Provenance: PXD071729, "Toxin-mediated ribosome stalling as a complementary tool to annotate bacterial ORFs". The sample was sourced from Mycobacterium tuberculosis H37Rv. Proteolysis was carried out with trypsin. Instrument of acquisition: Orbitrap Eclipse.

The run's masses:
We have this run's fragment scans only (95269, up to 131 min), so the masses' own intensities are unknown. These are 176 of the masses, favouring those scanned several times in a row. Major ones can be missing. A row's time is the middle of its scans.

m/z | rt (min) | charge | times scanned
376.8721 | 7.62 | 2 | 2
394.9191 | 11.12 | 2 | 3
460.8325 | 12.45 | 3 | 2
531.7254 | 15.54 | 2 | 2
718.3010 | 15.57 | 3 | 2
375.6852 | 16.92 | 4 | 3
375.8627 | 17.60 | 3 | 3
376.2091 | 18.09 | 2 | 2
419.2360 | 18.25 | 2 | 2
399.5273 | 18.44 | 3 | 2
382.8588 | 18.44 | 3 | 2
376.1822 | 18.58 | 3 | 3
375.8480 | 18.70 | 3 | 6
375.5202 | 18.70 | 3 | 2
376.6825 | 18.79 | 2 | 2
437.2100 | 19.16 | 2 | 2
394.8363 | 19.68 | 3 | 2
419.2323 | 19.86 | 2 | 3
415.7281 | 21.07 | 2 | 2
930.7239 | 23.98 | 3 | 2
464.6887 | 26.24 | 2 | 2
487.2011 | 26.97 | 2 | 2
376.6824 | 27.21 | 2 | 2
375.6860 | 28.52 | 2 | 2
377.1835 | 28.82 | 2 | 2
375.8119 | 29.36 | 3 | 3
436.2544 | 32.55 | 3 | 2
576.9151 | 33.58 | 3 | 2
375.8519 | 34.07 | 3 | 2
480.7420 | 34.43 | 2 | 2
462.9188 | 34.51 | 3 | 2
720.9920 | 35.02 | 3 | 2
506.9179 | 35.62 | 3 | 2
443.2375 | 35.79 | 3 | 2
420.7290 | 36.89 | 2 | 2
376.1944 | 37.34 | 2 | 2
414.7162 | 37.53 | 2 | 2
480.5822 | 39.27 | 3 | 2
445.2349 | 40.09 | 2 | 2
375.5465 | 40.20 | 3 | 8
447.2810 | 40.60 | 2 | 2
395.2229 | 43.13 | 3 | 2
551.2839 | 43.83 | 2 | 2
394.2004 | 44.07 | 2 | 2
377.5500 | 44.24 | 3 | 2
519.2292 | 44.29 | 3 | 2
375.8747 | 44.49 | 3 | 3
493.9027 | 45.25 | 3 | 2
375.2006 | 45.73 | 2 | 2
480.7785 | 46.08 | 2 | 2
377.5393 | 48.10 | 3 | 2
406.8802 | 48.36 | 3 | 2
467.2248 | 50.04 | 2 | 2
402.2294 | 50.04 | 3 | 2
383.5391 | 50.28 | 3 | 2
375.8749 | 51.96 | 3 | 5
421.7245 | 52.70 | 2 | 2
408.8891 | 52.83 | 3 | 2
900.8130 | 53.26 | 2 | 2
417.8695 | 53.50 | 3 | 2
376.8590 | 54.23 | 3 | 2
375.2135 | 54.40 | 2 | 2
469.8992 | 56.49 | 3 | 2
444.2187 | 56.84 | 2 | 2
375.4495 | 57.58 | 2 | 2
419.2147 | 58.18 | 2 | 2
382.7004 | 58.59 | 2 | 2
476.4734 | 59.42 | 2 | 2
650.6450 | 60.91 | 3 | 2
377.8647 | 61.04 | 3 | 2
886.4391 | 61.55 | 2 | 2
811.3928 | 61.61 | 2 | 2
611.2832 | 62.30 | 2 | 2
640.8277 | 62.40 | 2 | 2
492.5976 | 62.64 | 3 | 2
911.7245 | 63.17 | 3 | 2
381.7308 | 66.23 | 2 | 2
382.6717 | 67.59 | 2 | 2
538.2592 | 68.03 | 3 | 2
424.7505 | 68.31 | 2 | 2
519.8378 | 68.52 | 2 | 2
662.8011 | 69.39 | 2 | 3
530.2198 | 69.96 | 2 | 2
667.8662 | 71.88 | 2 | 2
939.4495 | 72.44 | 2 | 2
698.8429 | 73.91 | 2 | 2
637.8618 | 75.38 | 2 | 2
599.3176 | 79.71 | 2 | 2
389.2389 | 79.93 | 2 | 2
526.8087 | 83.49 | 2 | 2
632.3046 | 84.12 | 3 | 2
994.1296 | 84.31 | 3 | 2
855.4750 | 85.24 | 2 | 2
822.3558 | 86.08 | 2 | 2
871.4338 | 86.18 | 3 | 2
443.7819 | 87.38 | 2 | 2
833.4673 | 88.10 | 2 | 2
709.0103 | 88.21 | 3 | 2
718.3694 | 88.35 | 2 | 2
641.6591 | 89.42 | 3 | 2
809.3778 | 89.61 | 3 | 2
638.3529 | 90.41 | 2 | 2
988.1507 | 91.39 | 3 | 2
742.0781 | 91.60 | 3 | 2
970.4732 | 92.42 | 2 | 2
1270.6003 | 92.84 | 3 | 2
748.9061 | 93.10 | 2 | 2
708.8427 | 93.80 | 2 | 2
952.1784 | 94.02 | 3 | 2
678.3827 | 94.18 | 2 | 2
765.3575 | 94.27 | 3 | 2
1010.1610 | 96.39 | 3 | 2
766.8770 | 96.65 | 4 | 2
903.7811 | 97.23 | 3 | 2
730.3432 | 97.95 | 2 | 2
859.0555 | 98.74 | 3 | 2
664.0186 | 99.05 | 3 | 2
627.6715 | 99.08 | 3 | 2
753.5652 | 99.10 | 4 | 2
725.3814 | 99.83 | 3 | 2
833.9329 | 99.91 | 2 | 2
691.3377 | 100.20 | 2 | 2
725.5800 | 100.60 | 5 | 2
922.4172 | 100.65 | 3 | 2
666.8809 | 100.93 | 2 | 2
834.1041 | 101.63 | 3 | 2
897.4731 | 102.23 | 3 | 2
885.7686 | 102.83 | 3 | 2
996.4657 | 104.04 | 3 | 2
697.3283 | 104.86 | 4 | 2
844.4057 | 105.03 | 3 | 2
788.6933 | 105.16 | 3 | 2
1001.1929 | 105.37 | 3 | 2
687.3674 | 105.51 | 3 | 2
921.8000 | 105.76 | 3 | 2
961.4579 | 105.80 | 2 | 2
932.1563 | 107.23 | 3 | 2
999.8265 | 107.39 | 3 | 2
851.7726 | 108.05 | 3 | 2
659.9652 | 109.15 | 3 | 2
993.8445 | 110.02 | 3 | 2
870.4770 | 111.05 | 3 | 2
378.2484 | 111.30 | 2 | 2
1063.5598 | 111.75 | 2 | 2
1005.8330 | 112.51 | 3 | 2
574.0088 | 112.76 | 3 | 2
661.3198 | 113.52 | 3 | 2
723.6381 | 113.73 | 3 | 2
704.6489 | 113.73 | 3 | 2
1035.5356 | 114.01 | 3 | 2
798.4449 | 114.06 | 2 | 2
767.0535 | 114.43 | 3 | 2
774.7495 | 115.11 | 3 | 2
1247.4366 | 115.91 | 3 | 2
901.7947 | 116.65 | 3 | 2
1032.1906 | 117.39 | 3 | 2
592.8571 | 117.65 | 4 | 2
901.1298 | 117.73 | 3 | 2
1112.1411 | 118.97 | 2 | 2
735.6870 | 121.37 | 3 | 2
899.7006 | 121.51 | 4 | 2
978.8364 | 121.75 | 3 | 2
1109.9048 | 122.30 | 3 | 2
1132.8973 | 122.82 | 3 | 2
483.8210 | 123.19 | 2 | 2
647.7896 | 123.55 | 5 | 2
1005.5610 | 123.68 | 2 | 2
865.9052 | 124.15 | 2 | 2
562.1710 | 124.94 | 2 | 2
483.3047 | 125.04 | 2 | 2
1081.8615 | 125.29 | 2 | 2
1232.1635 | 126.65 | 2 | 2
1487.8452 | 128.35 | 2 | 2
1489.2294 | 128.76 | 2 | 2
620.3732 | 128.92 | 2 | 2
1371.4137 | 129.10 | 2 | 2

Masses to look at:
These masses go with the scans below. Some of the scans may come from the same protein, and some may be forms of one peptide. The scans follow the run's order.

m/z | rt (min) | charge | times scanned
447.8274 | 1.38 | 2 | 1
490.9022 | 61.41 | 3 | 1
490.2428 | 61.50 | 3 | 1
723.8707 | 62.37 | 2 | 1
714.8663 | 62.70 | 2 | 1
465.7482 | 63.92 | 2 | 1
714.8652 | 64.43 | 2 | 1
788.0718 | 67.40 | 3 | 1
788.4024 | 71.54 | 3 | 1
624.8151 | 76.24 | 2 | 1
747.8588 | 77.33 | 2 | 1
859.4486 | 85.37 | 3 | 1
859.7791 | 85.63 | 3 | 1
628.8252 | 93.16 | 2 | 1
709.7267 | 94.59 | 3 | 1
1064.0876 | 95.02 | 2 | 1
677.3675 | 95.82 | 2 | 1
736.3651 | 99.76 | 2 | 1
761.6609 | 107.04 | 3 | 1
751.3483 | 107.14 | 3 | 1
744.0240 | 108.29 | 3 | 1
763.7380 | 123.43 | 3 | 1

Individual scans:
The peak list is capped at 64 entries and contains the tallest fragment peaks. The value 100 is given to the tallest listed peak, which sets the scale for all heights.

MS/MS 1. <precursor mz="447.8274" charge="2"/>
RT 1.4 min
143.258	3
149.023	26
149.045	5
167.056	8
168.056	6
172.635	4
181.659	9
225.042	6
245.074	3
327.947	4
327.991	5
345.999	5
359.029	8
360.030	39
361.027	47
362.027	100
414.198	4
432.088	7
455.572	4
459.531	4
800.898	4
Rank 1: none found

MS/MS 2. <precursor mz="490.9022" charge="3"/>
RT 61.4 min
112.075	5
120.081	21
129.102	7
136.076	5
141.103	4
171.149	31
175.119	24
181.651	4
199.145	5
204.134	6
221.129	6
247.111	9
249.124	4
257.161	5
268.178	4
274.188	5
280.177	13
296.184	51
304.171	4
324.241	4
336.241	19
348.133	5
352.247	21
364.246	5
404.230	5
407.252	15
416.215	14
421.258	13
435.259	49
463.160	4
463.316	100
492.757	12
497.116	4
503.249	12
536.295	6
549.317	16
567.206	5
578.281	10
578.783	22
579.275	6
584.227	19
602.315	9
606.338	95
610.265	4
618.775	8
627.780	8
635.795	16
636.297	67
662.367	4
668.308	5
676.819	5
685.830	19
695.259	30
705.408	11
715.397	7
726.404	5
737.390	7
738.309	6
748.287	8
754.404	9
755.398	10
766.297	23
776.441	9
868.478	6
Rank 1: VVDGDGQAVGGAFVR with an aluminium ion in place of three protons (+23.958 Da); the site is not settled, 0.90
Source protein: Uncharacterized protein Rv0814c (sseC2, P0CG95)
Fragment assignments:
- 175.119: y1 +R
- 274.188: y2 +V
- 421.258: y3 +F
- 549.317: y5 +GA
- 606.338: y6 +G
- 705.408: y7 +V
- 776.441: y8 +A
- 579.275: y12++
- 199.145: b2 +VV
- 567.206: b6
- 695.259: b7 +Q
- 766.297: b8 +A
- 257.161: y2-NH3
- 404.230: y3-NH3
- 627.780: y13-H2O++
- 748.287: b8-H2O
- 171.149: a2
- 120.081: Imm-F

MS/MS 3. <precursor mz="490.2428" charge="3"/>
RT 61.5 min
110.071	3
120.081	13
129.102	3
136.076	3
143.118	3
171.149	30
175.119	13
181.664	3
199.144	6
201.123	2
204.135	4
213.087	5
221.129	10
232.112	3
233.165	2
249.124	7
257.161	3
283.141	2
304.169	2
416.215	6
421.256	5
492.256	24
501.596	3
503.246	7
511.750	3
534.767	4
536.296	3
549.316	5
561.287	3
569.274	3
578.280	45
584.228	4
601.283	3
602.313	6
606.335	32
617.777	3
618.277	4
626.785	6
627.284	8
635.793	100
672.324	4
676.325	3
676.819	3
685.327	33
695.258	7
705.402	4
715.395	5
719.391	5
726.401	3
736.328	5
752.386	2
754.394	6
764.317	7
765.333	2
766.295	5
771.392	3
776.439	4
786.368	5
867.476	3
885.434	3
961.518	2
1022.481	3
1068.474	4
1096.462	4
Against scan 2, the neutral mass is about 1.98 Da lighter. Recurring here: that scan's b2, y1, y3, y5, y6, y7 and y8. Moved by the same mass, divided by the ion's charge: that scan's b8 to 764.317, y12++ to 578.280.
Rank 1: VVDGDGQAVGGAFVR, carrying a sodium ion in place of a proton (+21.982 Da) at an undetermined site, 0.90
Source protein: Uncharacterized protein Rv0814c (sseC2, P0CG95)
Fragment assignments:
- 175.119: y1 +R
- 421.256: y3 +FV
- 549.316: y5 +GA
- 606.335: y6 +G
- 705.402: y7 +V
- 776.439: y8 +A
- 961.518: y10 +GQ
- 578.280: y12++ +GD[Cation:Na]
- 635.793: y13++ +D
- 685.327: y14++ +V
- 199.144: b2 +VV
- 764.317: b8
- 257.161: y2-NH3
- 569.274: y12-H2O++
- 626.785: y13-H2O++
- 627.284: y13-NH3++
- 676.325: y14-H2O++
- 676.819: y14-NH3++
- 171.149: a2
- 736.328: a8
- 120.081: Imm-F

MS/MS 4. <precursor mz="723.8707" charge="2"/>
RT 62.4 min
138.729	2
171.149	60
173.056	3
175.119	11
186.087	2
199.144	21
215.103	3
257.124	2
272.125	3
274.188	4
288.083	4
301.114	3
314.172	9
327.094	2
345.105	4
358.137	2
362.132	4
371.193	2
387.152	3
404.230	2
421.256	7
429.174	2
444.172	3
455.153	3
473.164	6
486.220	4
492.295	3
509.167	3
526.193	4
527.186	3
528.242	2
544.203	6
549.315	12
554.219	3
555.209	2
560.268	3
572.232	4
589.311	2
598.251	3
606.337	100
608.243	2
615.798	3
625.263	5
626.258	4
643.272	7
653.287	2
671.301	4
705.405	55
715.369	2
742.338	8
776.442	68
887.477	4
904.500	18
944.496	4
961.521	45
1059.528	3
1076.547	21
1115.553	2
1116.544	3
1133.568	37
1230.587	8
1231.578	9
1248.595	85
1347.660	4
Against scan 3, this peptide measures about 21.98 Da lighter. Recurring here: scan 3's b2, y1, y3, y5, y6, y7, y8 and y10. Shifted by that mass: that scan's b8 to 742.338.
Rank 1: VVDGDGQAVGGAFVR, 0.99
Source protein: Uncharacterized protein Rv0814c (sseC2, P0CG95)
Fragment assignments:
- 175.119: y1 +R
- 274.188: y2 +V
- 421.256: y3 +F
- 492.295: y4 +A
- 549.315: y5 +G
- 606.337: y6 +G
- 705.405: y7 +V
- 776.442: y8 +A
- 904.500: y9 +Q
- 961.521: y10 +G
- 1076.547: y11 +D
- 1133.568: y12 +G
- 1248.595: y13 +D
- 1347.660: y14 +V
- 199.144: b2 +VV
- 314.172: b3 +D
- 371.193: b4 +G
- 486.220: b5 +D
- 671.301: b7 +GQ
- 742.338: b8 +A
- 404.230: y3-NH3
- 589.311: y6-NH3
- 887.477: y9-NH3
- 944.496: y10-NH3
- 1059.528: y11-NH3
- 1115.553: y12-H2O
- 1116.544: y12-NH3
- 1230.587: y13-H2O
- 1231.578: y13-NH3
- 615.798: y13-H2O++
- 653.287: b7-H2O
- 171.149: a2
- 173.056: int. DG
- 186.087: int. GQ
- 215.103: int. VD
- 257.124: int. GQA
- 272.125: int. VDG
- 288.083: int. DGD
- 301.114: int. DGQ
- 345.105: int. DGDG
- 358.137: int. GDGQ
- 387.152: int. VDGD

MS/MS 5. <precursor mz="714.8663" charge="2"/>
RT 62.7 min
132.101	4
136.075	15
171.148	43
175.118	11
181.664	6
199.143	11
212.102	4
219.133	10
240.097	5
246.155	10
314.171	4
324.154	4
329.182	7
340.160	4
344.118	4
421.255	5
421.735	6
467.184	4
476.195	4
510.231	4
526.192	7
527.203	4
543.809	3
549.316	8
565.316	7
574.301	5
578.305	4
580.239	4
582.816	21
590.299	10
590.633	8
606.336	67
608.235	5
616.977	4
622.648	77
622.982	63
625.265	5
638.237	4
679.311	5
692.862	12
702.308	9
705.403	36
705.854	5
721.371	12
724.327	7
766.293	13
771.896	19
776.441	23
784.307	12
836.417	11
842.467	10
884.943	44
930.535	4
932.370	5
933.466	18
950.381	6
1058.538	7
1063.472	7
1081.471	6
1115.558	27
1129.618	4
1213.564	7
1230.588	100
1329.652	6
Compared with scan 4, this peptide measures about 18.01 Da lighter. Recurring here: that scan's b2, b3, y1, y3, y5, y6, y7 and y8. Moved by the same mass: that scan's b8 to 724.327, y11 to 1058.538, y12 to 1115.558, y13 to 1230.588, y14 to 1329.652.
Rank 1: VVDGD[Dehydrated]GQAVGGAFVR, 0.85
Source protein: Uncharacterized protein Rv0814c (sseC2, P0CG95)
Fragment assignments:
- 175.118: y1 +R
- 421.255: y3 +FV
- 549.316: y5 +GA
- 606.336: y6 +G
- 705.403: y7 +V
- 776.441: y8 +A
- 1058.538: y11 +D[Dehydrated]GQ
- 1115.558: y12 +G
- 1230.588: y13 +D
- 1329.652: y14 +V
- 199.143: b2 +VV
- 314.171: b3 +D
- 724.327: b8
- 1213.564: y13-NH3
- 171.148: a2
- 705.854: precursor-H2O++

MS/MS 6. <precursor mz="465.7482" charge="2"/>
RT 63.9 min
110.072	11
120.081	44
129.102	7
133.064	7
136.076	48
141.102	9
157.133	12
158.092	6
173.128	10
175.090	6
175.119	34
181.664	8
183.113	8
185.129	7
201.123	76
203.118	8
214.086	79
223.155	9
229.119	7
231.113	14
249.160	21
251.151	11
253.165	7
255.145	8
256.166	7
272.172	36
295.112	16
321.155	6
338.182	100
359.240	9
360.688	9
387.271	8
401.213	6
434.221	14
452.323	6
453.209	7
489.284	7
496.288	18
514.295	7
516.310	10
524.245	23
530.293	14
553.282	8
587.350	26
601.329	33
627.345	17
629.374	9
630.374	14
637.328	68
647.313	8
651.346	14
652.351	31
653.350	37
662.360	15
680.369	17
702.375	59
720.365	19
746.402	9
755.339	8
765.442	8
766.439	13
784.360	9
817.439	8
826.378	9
Rank 1: DLDAEVLR, 0.99
Source protein: Conserved protein (Rv0801, O06633)
Fragment assignments:
- 175.119: y1 +R
- 387.271: y3 +VL
- 516.310: y4 +E
- 587.350: y5 +A
- 702.375: y6 +D
- 229.119: b2 +DL
- 158.092: y1-NH3
- 201.123: a2
Probable co-eluting peptide: FM[Oxidation]LADYR (2+), giving b2 295.112, y2 338.182, y3 453.209, y4 524.245, y5 637.328, y6 784.360

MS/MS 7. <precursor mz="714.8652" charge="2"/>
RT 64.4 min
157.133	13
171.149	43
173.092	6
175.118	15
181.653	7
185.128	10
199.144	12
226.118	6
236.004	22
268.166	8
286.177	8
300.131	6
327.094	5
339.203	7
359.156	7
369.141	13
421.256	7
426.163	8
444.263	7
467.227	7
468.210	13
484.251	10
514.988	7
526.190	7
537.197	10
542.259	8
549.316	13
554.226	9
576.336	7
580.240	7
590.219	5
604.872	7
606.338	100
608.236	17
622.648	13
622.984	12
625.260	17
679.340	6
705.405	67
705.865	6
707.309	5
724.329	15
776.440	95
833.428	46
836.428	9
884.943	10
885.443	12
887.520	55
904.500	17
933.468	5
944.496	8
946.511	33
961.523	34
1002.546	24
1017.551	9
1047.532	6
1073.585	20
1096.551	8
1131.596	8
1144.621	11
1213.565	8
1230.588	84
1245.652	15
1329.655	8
The same precursor as scan 5, but 2 min later. A modification may sit on another residue here, which would move the fragments between the two sites. Recurring here: that scan's y1, y3, y5, y6, y7, y8, y13 and y14.
Rank 1: VVD[Dehydrated]GDGQAVGGAFVR, 0.60; or VVDGD[Dehydrated]GQAVGGAFVR, 0.30
Source protein: Uncharacterized protein Rv0814c (sseC2, P0CG95)
Fragment assignments for the first candidate:
- 175.118: y1 +R
- 421.256: y3 +FV
- 549.316: y5 +GA
- 606.338: y6 +G
- 705.405: y7 +V
- 776.440: y8 +A
- 904.500: y9 +Q
- 961.523: y10 +G
- 1230.588: y13 +D[Dehydrated]GD
- 1329.655: y14 +V
- 199.144: b2 +VV
- 468.210: b5 +D[Dehydrated]GD
- 724.329: b8 +GQA
- 944.496: y10-NH3
- 1213.565: y13-NH3
- 171.149: a2
- 268.166: a3
- 705.865: precursor-H2O++
- 327.094: int. D[Dehydrated]GDG
- 369.141: int. VD[Dehydrated]GD

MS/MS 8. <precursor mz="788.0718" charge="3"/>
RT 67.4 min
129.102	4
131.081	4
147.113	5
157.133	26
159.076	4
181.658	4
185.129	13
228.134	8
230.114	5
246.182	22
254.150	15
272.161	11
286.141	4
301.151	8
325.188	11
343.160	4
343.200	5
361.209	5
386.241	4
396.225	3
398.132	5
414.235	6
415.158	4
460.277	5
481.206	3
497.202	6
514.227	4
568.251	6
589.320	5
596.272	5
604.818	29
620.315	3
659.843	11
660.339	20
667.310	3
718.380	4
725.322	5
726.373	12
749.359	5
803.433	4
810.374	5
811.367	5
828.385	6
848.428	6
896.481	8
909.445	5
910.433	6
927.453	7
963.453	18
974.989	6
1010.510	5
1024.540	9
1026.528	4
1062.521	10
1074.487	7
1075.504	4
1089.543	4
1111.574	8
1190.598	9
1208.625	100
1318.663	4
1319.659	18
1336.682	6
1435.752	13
Rank 1: ALSAAGNGDAVVQPSGAGIHEVDVK, 0.99
Source protein: Uncharacterized protein Rv0814c (sseC2, P0CG95)
Fragment assignments:
- 147.113: y1 +K
- 246.182: y2 +V
- 361.209: y3 +D
- 460.277: y4 +V
- 589.320: y5 +E
- 726.373: y6 +H
- 896.481: y8 +GI
- 1024.540: y10 +GA
- 1111.574: y11 +S
- 1208.625: y12 +P
- 604.818: y12++
- 1336.682: y13 +Q
- 1435.752: y14 +V
- 718.380: y14++
- 803.433: y16++ +AV
- 974.989: y20++
- 1010.510: y21++ +A
- 1089.543: y23++ +SA
- 185.129: b2 +AL
- 272.161: b3 +S
- 343.200: b4 +A
- 414.235: b5 +A
- 828.385: b10
- 927.453: b11 +V
- 1026.528: b12 +V
- 129.102: y1-H2O
- 1318.663: y13-H2O
- 1319.659: y13-NH3
- 659.843: y13-H2O++
- 660.339: y13-NH3++
- 254.150: b3-H2O
- 325.188: b4-H2O
- 396.225: b5-H2O
- 810.374: b10-H2O
- 909.445: b11-H2O
- 910.433: b11-NH3
- 157.133: a2
- 386.241: a5
- 131.081: int. SA-CO
- 159.076: int. SA
- 228.134: int. VQ
- 230.114: int. SAA
- 286.141: int. DAV
- 343.160: int. GDAV
- 481.206: int. HEVD

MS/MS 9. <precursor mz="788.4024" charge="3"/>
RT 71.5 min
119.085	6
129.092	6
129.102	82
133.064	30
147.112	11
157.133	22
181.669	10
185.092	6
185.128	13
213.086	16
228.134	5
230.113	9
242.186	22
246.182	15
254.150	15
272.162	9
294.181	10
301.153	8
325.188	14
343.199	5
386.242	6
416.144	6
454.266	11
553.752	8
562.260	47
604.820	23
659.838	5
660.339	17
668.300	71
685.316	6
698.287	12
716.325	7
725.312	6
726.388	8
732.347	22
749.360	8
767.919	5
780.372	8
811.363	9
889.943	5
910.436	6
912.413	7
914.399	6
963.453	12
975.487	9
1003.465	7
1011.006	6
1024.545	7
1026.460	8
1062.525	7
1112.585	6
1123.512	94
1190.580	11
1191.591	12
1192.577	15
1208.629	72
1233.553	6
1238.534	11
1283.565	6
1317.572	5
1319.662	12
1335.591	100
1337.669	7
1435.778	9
Compared with scan 8, the neutral mass is about 0.99 Da heavier. The peaks in common include that scan's b4, y1, y2, y6, y10, y12, y12++ and y14. Shifted by that mass, divided by the ion's charge: scan 8's y20++ to 975.487, y21++ to 1011.006.
Rank 1: ALSAAGN[Deamidated]GDAVVQPSGAGIHEVDVK, 0.70
Source protein: Uncharacterized protein Rv0814c (sseC2, P0CG95), if the peptide is right
Fragment assignments:
- 147.112: y1 +K
- 246.182: y2 +V
- 726.388: y6
- 1024.545: y10
- 1208.629: y12 +PS
- 604.820: y12++
- 1435.778: y14 +VQ
- 767.919: y15++ +V
- 975.487: y20++
- 1011.006: y21++ +A
- 185.128: b2 +AL
- 272.162: b3 +S
- 343.199: b4 +A
- 129.102: y1-H2O
- 1191.591: y12-NH3
- 1319.662: y13-NH3
- 659.838: y13-H2O++
- 660.339: y13-NH3++
- 254.150: b3-H2O
- 325.188: b4-H2O
- 811.363: b10-H2O
- 910.436: b11-H2O
- 157.133: a2
- 230.113: int. SAA

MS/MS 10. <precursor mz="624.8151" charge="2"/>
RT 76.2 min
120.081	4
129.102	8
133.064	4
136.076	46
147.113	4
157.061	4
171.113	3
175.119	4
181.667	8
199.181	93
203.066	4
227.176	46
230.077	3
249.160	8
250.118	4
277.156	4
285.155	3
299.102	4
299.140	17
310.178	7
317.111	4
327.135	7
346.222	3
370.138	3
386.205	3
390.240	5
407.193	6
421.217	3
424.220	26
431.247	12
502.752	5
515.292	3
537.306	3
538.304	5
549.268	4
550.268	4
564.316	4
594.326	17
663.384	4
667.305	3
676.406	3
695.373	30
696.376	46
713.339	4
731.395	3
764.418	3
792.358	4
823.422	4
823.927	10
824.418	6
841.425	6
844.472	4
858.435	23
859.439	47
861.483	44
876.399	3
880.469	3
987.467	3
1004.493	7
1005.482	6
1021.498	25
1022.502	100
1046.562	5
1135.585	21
Rank 1: SDGGAPTVEFLR, 0.90
Source protein: Probable glycerophosphodiester phosphodiesterase 2 (glpQ2, O07244)
Fragment assignments:
- 175.119: y1 +R
- 564.316: y4 +EFL
- 663.384: y5 +V
- 861.483: y7 +PT
- 431.247: y7++
- 1046.562: y10 +GGA
- 203.066: b2 +SD
- 317.111: b4 +GG
- 299.102: b4-H2O
- 370.138: b5-H2O
- 667.305: b8-H2O
- 120.081: Imm-F
Probable co-eluting peptide: ILYYTGINYK (2+), giving y1 147.113, b2 227.176, y2 310.178, b3 390.240, y3 424.220, y4 537.306, y5 594.326, y6 695.373, y7 858.435, y8 1021.498

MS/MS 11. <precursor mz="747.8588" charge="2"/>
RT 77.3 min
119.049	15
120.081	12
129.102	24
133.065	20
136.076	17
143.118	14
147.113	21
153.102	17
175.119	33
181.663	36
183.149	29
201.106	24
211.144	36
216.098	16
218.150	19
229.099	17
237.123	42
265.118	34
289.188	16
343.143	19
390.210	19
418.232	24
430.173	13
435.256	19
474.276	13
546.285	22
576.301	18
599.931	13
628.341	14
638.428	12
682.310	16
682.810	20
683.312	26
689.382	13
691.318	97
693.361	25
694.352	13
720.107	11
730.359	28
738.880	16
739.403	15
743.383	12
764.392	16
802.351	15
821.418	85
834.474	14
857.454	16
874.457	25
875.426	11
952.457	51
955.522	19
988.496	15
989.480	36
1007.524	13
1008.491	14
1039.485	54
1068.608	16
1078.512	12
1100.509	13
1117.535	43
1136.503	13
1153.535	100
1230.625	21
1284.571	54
Rank 1: LPMNSMGAFQEAAK, 0.99
Source protein: Probable glycerophosphodiester phosphodiesterase 2 (glpQ2, O07244)
Fragment assignments:
- 147.113: y1 +K
- 218.150: y2 +A
- 289.188: y3 +A
- 418.232: y4 +E
- 546.285: y5 +Q
- 693.361: y6 +F
- 764.392: y7 +A
- 821.418: y8 +G
- 952.457: y9 +M
- 1039.485: y10 +S
- 1153.535: y11 +N
- 1284.571: y12 +M
- 691.318: y13++ +P
- 211.144: b2 +LP
- 802.351: b8
- 129.102: y1-H2O
- 1136.503: y11-NH3
- 682.310: y13-H2O++
- 682.810: y13-NH3++
- 183.149: a2
- 201.106: int. PM-CO
- 229.099: int. PM
- 343.143: int. PMN
- 430.173: int. PMNS
- 120.081: Imm-F
- 683.312: y13-NH3++ 13C

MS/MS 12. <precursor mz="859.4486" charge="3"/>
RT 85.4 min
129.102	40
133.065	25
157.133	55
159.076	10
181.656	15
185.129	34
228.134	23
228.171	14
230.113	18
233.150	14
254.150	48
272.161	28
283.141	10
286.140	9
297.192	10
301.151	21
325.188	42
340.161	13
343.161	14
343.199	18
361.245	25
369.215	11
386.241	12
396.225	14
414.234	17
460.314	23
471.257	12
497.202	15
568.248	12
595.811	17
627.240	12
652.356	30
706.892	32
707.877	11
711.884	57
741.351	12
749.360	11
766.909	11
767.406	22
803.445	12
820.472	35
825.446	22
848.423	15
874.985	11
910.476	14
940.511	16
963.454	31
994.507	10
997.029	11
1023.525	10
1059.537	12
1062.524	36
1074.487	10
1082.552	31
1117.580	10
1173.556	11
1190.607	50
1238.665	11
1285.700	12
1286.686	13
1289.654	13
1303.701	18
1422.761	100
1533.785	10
Against scan 8, the neutral mass is about 214.13 Da heavier. Recurring here: that scan's b2, b3, b4 and b5. Shifted by that mass: that scan's y1 to 361.245 (y3 here), y2 to 460.314 (y4 here), y5 to 803.445 (y7 here), y6 to 940.511 (y8 here), y10 to 1238.665 (y12 here).
Rank 1: ALSAAGNGDAVVQPSGAGIHEVDVKIT, 0.99
Source protein: Uncharacterized protein Rv0814c (sseC2, P0CG95)
Fragment assignments:
- 233.150: y2 +IT
- 361.245: y3 +K
- 460.314: y4 +V
- 803.445: y7 +EVD
- 940.511: y8 +H
- 1238.665: y12
- 1422.761: y14 +PS
- 711.884: y14++
- 825.446: y16++ +VQ
- 874.985: y17++ +V
- 1117.580: y23++
- 185.129: b2 +AL
- 272.161: b3 +S
- 343.199: b4 +A
- 414.234: b5 +A
- 471.257: b6 +G
- 1533.785: y15-NH3
- 766.909: y15-H2O++
- 767.406: y15-NH3++
- 254.150: b3-H2O
- 325.188: b4-H2O
- 396.225: b5-H2O
- 157.133: a2
- 386.241: a5
- 159.076: int. SA
- 228.134: int. VQ
- 228.171: int. VK
- 230.113: int. SAA
- 286.140: int. DAV
- 343.161: int. GDAV

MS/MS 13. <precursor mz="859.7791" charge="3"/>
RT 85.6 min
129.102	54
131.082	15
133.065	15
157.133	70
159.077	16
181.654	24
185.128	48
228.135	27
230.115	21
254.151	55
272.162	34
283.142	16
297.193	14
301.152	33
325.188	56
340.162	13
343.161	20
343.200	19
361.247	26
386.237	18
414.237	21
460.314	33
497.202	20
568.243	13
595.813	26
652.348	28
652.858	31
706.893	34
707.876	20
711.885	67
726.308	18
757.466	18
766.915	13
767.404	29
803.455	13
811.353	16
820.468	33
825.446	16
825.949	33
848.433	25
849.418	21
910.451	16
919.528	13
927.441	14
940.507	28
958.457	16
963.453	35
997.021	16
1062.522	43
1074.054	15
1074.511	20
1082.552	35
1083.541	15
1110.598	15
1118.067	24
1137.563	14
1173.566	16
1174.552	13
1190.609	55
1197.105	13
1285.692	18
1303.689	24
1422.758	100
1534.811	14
Rank 1: ALSAAGN[Deamidated]GDAVVQPSGAGIHEVDVKIT, 0.45; or ALSAAGNGDAVVQ[Deamidated]PSGAGIHEVDVKIT, 0.40
Source protein: Uncharacterized protein Rv0814c (sseC2, P0CG95)
Fragment assignments for the first candidate:
- 361.247: y3 +KIT
- 460.314: y4 +V
- 803.455: y7 +EVD
- 940.507: y8 +H
- 1422.758: y14
- 711.885: y14++
- 825.446: y16++ +VQ
- 1082.552: y22++
- 1118.067: y23++ +A
- 1197.105: y25++ +SA
- 185.128: b2 +AL
- 272.162: b3 +S
- 343.200: b4 +A
- 414.237: b5 +A
- 766.915: y15-H2O++
- 767.404: y15-NH3++
- 1074.054: y22-NH3++
- 254.151: b3-H2O
- 325.188: b4-H2O
- 811.353: b10-H2O
- 1137.563: b13-H2O
- 157.133: a2
- 131.082: int. SA-CO
- 159.077: int. SA
- 228.135: int. VQ
- 230.115: int. SAA
- 343.161: int. GDAV

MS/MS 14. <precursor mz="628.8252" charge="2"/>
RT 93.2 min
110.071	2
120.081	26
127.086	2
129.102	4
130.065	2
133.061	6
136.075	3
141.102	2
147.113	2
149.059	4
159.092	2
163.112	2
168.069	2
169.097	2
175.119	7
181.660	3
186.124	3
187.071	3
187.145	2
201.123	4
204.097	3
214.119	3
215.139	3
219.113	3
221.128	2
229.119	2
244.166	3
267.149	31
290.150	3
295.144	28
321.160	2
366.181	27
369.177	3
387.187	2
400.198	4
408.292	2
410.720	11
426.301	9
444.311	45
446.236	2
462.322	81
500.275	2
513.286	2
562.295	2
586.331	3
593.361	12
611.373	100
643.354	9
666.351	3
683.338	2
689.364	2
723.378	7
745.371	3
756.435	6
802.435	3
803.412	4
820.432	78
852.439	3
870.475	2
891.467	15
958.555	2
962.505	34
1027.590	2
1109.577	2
Rank 1: FFAAPGSW[Trp->Kynurenin]TLR, 0.85
Source protein: Uncharacterized protein Rv0814c (sseC2, P0CG95)
Fragment assignments:
- 175.119: y1 +R
- 666.351: y5
- 723.378: y6 +G
- 820.432: y7 +P
- 410.720: y7++
- 891.467: y8 +A
- 446.236: y8++
- 962.505: y9 +A
- 1109.577: y10 +F
- 295.144: b2 +FF
- 366.181: b3 +A
- 562.295: y4-NH3
- 803.412: y7-NH3
- 267.149: a2
- 141.102: int. AP-CO
- 169.097: int. AP
- 187.145: int. TL-CO
- 215.139: int. TL
- 219.113: int. FA
- 290.150: int. FAA
- 120.081: Imm-F
- 159.092: Imm-W

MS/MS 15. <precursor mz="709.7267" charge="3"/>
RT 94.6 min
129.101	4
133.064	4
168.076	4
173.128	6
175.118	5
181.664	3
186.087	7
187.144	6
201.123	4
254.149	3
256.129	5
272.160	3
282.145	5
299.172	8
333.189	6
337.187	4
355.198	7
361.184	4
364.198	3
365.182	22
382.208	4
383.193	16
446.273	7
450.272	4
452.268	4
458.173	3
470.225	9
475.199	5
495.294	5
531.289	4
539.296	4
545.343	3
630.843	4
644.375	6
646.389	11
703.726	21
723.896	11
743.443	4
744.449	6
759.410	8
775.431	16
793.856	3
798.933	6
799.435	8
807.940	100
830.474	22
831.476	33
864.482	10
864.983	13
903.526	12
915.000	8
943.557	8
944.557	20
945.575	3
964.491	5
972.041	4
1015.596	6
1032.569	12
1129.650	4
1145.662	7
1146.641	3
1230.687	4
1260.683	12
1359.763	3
Rank 1: QGLTLPASVDLEKETVITGR, 0.99
Source protein: Uncharacterized protein Rv0814c (sseC2, P0CG95)
Fragment assignments:
- 175.118: y1 +R
- 333.189: y3 +TG
- 446.273: y4 +I
- 545.343: y5 +V
- 646.389: y6 +T
- 775.431: y7 +E
- 903.526: y8 +K
- 452.268: y8++
- 1032.569: y9 +E
- 1145.662: y10 +L
- 1260.683: y11 +D
- 630.843: y11++
- 723.896: y13++ +SV
- 759.410: y14++ +A
- 807.940: y15++ +P
- 864.482: y16++ +L
- 915.000: y17++ +T
- 186.087: b2 +QG
- 299.172: b3 +L
- 798.933: y15-H2O++
- 168.076: b2-H2O
- 282.145: b3-NH3
- 382.208: b4-H2O
- 383.193: b4-NH3
- 495.294: b5-H2O
- 703.726: precursor-H2O+++
- 173.128: int. TV-CO
- 201.123: int. TV
- 254.149: int. GLT-H2O
- 256.129: int. PAS
- 272.160: int. GLT
- 355.198: int. PASV
- 470.225: int. PASVD
- 799.435: y15-H2O++ 13C
- 864.983: y16++ 13C
Probable co-eluting peptide: GMTNAISVLAVADR (2+), giving y3 361.184, b5 475.199, y5 531.289, y6 644.375, y7 743.443, y8 830.474, y9 943.557

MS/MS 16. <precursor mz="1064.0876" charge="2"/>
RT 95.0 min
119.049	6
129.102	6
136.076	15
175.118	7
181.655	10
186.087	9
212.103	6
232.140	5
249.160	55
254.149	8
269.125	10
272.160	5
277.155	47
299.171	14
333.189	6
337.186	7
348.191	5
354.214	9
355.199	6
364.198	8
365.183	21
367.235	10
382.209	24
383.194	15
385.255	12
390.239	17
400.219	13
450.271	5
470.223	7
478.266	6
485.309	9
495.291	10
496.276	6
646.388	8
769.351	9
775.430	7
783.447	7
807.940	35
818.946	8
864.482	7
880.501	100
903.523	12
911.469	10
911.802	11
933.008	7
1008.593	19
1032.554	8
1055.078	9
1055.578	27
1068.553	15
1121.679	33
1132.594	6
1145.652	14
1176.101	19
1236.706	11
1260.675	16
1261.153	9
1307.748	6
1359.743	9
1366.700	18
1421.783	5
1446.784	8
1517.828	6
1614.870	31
Same neutral mass as scan 15, at another charge and at about the same time. The peaks in common include scan 15's y3, y6, y7, y8, y10, y11, y15++ and y16++.
Rank 1: QGLTLPASVDLEKETVITGR, 0.99
Source protein: Uncharacterized protein Rv0814c (sseC2, P0CG95)
Fragment assignments:
- 175.118: y1 +R
- 232.140: y2 +G
- 333.189: y3 +T
- 646.388: y6 +TVI
- 775.430: y7 +E
- 903.523: y8 +K
- 1145.652: y10 +LE
- 1260.675: y11 +D
- 1359.743: y12 +V
- 1446.784: y13 +S
- 1517.828: y14 +A
- 1614.870: y15 +P
- 807.940: y15++
- 864.482: y16++ +L
- 186.087: b2 +QG
- 299.171: b3 +L
- 400.219: b4 +T
- 382.209: b4-H2O
- 383.194: b4-NH3
- 495.291: b5-H2O
- 496.276: b5-NH3
- 1055.078: precursor-H2O++
- 1055.578: precursor-NH3++
- 254.149: int. GLT-H2O
- 272.160: int. GLT
- 355.199: int. PASV
- 470.223: int. PASVD
Probable co-eluting peptide: YIIAPNGLSQGDVVESGANADIKPGNNLPLR (3+), giving b2 277.155, y3 385.255, b3 390.239, y7 783.447, y8 880.501, y9 1008.593, y10 1121.679, y11 1236.706, y12 1307.748, y13 1421.783

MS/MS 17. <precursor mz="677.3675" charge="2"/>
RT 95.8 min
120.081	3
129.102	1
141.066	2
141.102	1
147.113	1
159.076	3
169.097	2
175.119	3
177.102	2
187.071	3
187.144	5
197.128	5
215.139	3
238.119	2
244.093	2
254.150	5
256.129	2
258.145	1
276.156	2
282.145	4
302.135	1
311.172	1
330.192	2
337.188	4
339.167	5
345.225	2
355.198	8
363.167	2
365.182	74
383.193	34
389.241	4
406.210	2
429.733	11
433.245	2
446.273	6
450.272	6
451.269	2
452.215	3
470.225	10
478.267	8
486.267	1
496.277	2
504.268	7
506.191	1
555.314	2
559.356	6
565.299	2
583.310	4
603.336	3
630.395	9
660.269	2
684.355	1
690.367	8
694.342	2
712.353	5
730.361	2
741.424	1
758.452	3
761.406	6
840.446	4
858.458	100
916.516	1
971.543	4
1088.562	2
Rank 1: [Gln->pyro-Glu]-QGLTLPASVDLEK, 0.99
Source protein: Uncharacterized protein Rv0814c (sseC2, P0CG95)
Fragment assignments:
- 147.113: y1 +K
- 276.156: y2 +E
- 389.241: y3 +L
- 504.268: y4 +D
- 603.336: y5 +V
- 690.367: y6 +S
- 761.406: y7 +A
- 858.458: y8 +P
- 429.733: y8++
- 971.543: y9 +L
- 282.145: b3 +[Gln->pyro-Glu]-QGL
- 383.193: b4 +T
- 496.277: b5 +L
- 129.102: y1-H2O
- 258.145: y2-H2O
- 840.446: y8-H2O
- 365.182: b4-H2O
- 478.267: b5-H2O
- 141.066: a2
- 254.150: a3
- 355.198: a4
- 141.102: int. PA-CO
- 159.076: int. AS
- 169.097: int. PA
- 187.144: int. LT-CO
- 197.128: int. LT-H2O
- 215.139: int. LT
- 238.119: int. PAS-H2O
- 256.129: int. PAS
- 302.135: int. SVD
- 470.225: int. PASVD
- 583.310: int. PASVDL

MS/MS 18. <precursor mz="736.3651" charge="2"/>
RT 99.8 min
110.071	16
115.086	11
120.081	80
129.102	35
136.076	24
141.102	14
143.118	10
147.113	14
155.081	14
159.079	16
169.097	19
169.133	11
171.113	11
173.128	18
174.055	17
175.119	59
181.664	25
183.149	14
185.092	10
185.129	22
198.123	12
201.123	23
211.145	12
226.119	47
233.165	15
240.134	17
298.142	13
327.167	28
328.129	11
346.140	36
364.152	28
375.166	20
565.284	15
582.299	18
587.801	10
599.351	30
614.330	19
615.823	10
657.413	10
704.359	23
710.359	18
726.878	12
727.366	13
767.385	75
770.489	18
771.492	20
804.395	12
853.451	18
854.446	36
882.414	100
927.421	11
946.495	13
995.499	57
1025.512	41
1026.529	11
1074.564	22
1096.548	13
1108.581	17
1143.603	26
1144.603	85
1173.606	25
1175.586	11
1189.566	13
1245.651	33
Rank 1: ESFLLDGGAPFYR, 0.99
Source protein: Alpha-methylacyl-CoA racemase (far, I6Y8Y0)
Fragment assignments:
- 175.119: y1 +R
- 582.299: y4 +PFY
- 710.359: y6 +GA
- 767.385: y7 +G
- 882.414: y8 +D
- 995.499: y9 +L
- 1108.581: y10 +L
- 364.152: b3 +ESF
- 565.284: y4-NH3
- 346.140: b3-H2O
- 727.366: precursor-H2O++
- 226.119: int. GAP
- 120.081: Imm-F
- 136.076: Imm-Y

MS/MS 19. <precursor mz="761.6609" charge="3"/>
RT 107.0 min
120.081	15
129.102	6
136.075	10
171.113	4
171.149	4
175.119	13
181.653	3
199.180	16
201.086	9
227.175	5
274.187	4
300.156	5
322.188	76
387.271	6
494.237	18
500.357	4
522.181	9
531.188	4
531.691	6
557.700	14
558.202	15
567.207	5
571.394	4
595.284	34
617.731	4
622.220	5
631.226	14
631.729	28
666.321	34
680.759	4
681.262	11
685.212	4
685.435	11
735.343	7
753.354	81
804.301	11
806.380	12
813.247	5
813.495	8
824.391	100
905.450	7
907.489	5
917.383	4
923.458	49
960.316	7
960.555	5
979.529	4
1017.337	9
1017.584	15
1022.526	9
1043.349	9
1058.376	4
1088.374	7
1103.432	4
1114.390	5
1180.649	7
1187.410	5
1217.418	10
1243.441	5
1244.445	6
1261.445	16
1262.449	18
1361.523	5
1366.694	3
Rank 1: LLDSSDEFTAEVVASATGDFR with an iron(III) ion in place of three protons (+52.911 Da) (unlocalised), 0.90
Source protein: Uncharacterized protein Rv0814c (sseC2, P0CG95)
Fragment assignments:
- 175.119: y1 +R
- 322.188: y2 +F
- 494.237: y4 +GD
- 595.284: y5 +T
- 666.321: y6 +A
- 753.354: y7 +S
- 824.391: y8 +A
- 923.458: y9 +V
- 1022.526: y10 +V
- 227.175: b2 +LL
- 813.247: b7
- 960.316: b8 +F
- 1261.445: b11 +TAE
- 735.343: y7-H2O
- 806.380: y8-H2O
- 905.450: y9-H2O
- 1043.349: b9-H2O
- 1114.390: b10-H2O
- 1243.441: b11-H2O
- 199.180: a2
- 171.113: int. VA
- 201.086: int. AE
- 300.156: int. AEV
- 120.081: Imm-F
- 1244.445: b11-H2O 13C
- 1262.449: b11 13C

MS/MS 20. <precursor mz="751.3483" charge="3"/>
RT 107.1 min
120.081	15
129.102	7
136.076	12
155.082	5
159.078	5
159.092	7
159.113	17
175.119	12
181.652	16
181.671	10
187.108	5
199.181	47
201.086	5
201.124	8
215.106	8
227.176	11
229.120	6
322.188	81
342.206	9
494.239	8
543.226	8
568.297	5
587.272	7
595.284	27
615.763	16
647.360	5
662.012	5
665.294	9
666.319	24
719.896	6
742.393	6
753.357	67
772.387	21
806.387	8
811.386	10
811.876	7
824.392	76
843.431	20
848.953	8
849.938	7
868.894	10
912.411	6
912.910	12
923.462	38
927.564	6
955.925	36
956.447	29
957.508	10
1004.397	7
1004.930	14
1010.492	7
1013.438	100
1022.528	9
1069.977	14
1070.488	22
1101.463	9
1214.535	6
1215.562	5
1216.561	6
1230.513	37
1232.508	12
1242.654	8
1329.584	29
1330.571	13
Compared with scan 19, this peptide measures about 30.94 Da lighter. Recurring here: scan 19's y2, y4, y5, y6, y7, y8, y9 and y10. Moved by the same mass: that scan's b11 to 1230.513.
Rank 1: LLDSSDEFTAEVVASATGDFR, carrying a sodium ion in place of a proton (+21.982 Da) at an undetermined site, 0.90
Source protein: Uncharacterized protein Rv0814c (sseC2, P0CG95)
Fragment assignments:
- 175.119: y1 +R
- 322.188: y2 +F
- 494.239: y4 +GD
- 595.284: y5 +T
- 666.319: y6 +A
- 753.357: y7 +S
- 824.392: y8 +A
- 923.462: y9 +V
- 1022.528: y10 +V
- 587.272: y11++ +E[Cation:Na]
- 811.386: y15++
- 868.894: y16++ +D
- 912.411: y17++ +S
- 955.925: y18++ +S
- 1013.438: y19++ +D
- 1069.977: y20++ +L
- 227.176: b2 +LL
- 342.206: b3 +D
- 1230.513: b11
- 1329.584: b12 +V
- 806.387: y8-H2O
- 1004.930: y19-NH3++
- 199.181: a2
- 159.078: int. AS
- 201.124: int. LD-CO
- 229.120: int. LD
- 120.081: Imm-F
- 912.910: y17++ 13C
- 1070.488: y20++ 13C

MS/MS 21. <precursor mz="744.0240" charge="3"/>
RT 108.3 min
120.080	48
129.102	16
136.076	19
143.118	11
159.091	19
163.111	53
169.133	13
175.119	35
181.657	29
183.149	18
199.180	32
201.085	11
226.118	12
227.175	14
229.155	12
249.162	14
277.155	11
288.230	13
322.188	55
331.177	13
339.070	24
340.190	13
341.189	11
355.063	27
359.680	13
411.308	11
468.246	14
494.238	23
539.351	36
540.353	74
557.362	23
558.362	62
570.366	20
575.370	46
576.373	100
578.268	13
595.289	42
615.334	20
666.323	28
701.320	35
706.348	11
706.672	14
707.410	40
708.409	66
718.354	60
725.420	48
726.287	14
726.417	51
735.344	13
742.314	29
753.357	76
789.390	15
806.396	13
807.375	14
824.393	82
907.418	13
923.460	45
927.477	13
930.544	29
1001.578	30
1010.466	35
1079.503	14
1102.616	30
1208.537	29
Against scan 20, the neutral mass is about 21.97 Da lighter. The peaks in common include that scan's y1, y2, y4, y5, y6, y7, y8 and y9. Shifted by that mass: that scan's b11 to 1208.537.
Rank 1: LLDSSDEFTAEVVASATGDFR, 0.99
Source protein: Uncharacterized protein Rv0814c (sseC2, P0CG95)
Fragment assignments:
- 175.119: y1 +R
- 322.188: y2 +F
- 494.238: y4 +GD
- 595.289: y5 +T
- 666.323: y6 +A
- 753.357: y7 +S
- 824.393: y8 +A
- 923.460: y9 +V
- 227.175: b2 +LL
- 907.418: b8
- 1079.503: b10 +TA
- 1208.537: b11 +E
- 578.268: y5-NH3
- 735.344: y7-H2O
- 807.375: y8-NH3
- 199.180: a2
- 120.080: Imm-F

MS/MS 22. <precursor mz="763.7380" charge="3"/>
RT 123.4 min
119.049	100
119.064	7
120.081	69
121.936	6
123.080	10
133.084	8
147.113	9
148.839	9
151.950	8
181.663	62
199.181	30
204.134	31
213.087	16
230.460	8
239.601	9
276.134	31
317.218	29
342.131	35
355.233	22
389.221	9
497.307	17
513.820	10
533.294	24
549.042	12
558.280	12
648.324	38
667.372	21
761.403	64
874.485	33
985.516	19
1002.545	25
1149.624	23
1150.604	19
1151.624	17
Rank 1: no confident match
Some peaks fit a peptide that may have been co-isolated: LIQAASTPDEIFQLIDSELGK (3+), giving y1 147.113, y2 204.134, y3 317.218, b3 355.233, b5 497.307, y5 533.294, y6 648.324, y7 761.403, y8 874.485, y9 1002.545

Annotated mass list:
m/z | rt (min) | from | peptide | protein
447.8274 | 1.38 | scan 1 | not assigned | -
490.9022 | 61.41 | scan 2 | VVDGDGQAVGGAFVR with an aluminium ion in place of three protons (+23.958 Da) (unlocalised) | sseC2
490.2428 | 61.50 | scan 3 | VVDGDGQAVGGAFVR and a sodium ion in place of a proton (+21.982 Da), position not fixed by the fragments | sseC2
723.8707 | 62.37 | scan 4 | VVDGDGQAVGGAFVR | sseC2
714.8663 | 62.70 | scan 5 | VVDGD[Dehydrated]GQAVGGAFVR | sseC2
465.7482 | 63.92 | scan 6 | DLDAEVLR | Conserved protein (O06633)
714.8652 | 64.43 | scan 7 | VVD[Dehydrated]GDGQAVGGAFVR (site uncertain) | sseC2
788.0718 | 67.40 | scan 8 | ALSAAGNGDAVVQPSGAGIHEVDVK | sseC2
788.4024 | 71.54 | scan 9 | ALSAAGN[Deamidated]GDAVVQPSGAGIHEVDVK (uncertain) | sseC2, if the peptide is right
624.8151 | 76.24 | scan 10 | SDGGAPTVEFLR | glpQ2
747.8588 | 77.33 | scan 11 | LPMNSMGAFQEAAK | glpQ2
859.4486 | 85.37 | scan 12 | ALSAAGNGDAVVQPSGAGIHEVDVKIT | sseC2
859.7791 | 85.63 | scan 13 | ALSAAGN[Deamidated]GDAVVQPSGAGIHEVDVKIT (site uncertain) | sseC2
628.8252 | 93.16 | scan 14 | FFAAPGSW[Trp->Kynurenin]TLR | sseC2
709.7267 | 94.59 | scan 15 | QGLTLPASVDLEKETVITGR | sseC2
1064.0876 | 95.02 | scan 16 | QGLTLPASVDLEKETVITGR | sseC2
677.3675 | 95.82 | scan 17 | [Gln->pyro-Glu]-QGLTLPASVDLEK | sseC2
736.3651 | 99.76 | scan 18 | ESFLLDGGAPFYR | far
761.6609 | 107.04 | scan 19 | LLDSSDEFTAEVVASATGDFR and an iron(III) ion in place of three protons (+52.911 Da), position not fixed by the fragments | sseC2
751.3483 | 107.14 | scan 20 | LLDSSDEFTAEVVASATGDFR with a sodium ion in place of a proton (+21.982 Da); the site is not settled | sseC2
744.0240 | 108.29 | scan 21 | LLDSSDEFTAEVVASATGDFR | sseC2
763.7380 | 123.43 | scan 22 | not assigned | -

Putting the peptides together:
- Scans 2, 3, 4, 5, 7, 8, 12, 13, 14, 15, 16, 17, 19, 20 and 21: 7 peptides of Uncharacterized protein Rv0814c (sseC2, P0CG95). These scans cover residues 7-100 of its 100 residues. Scan 9 may belong here too.
- Scans 10 and 11: 2 peptides of Probable glycerophosphodiester phosphodiesterase 2 (glpQ2, O07244). These scans cover residues 2-13 and 30-43 of its 264 residues.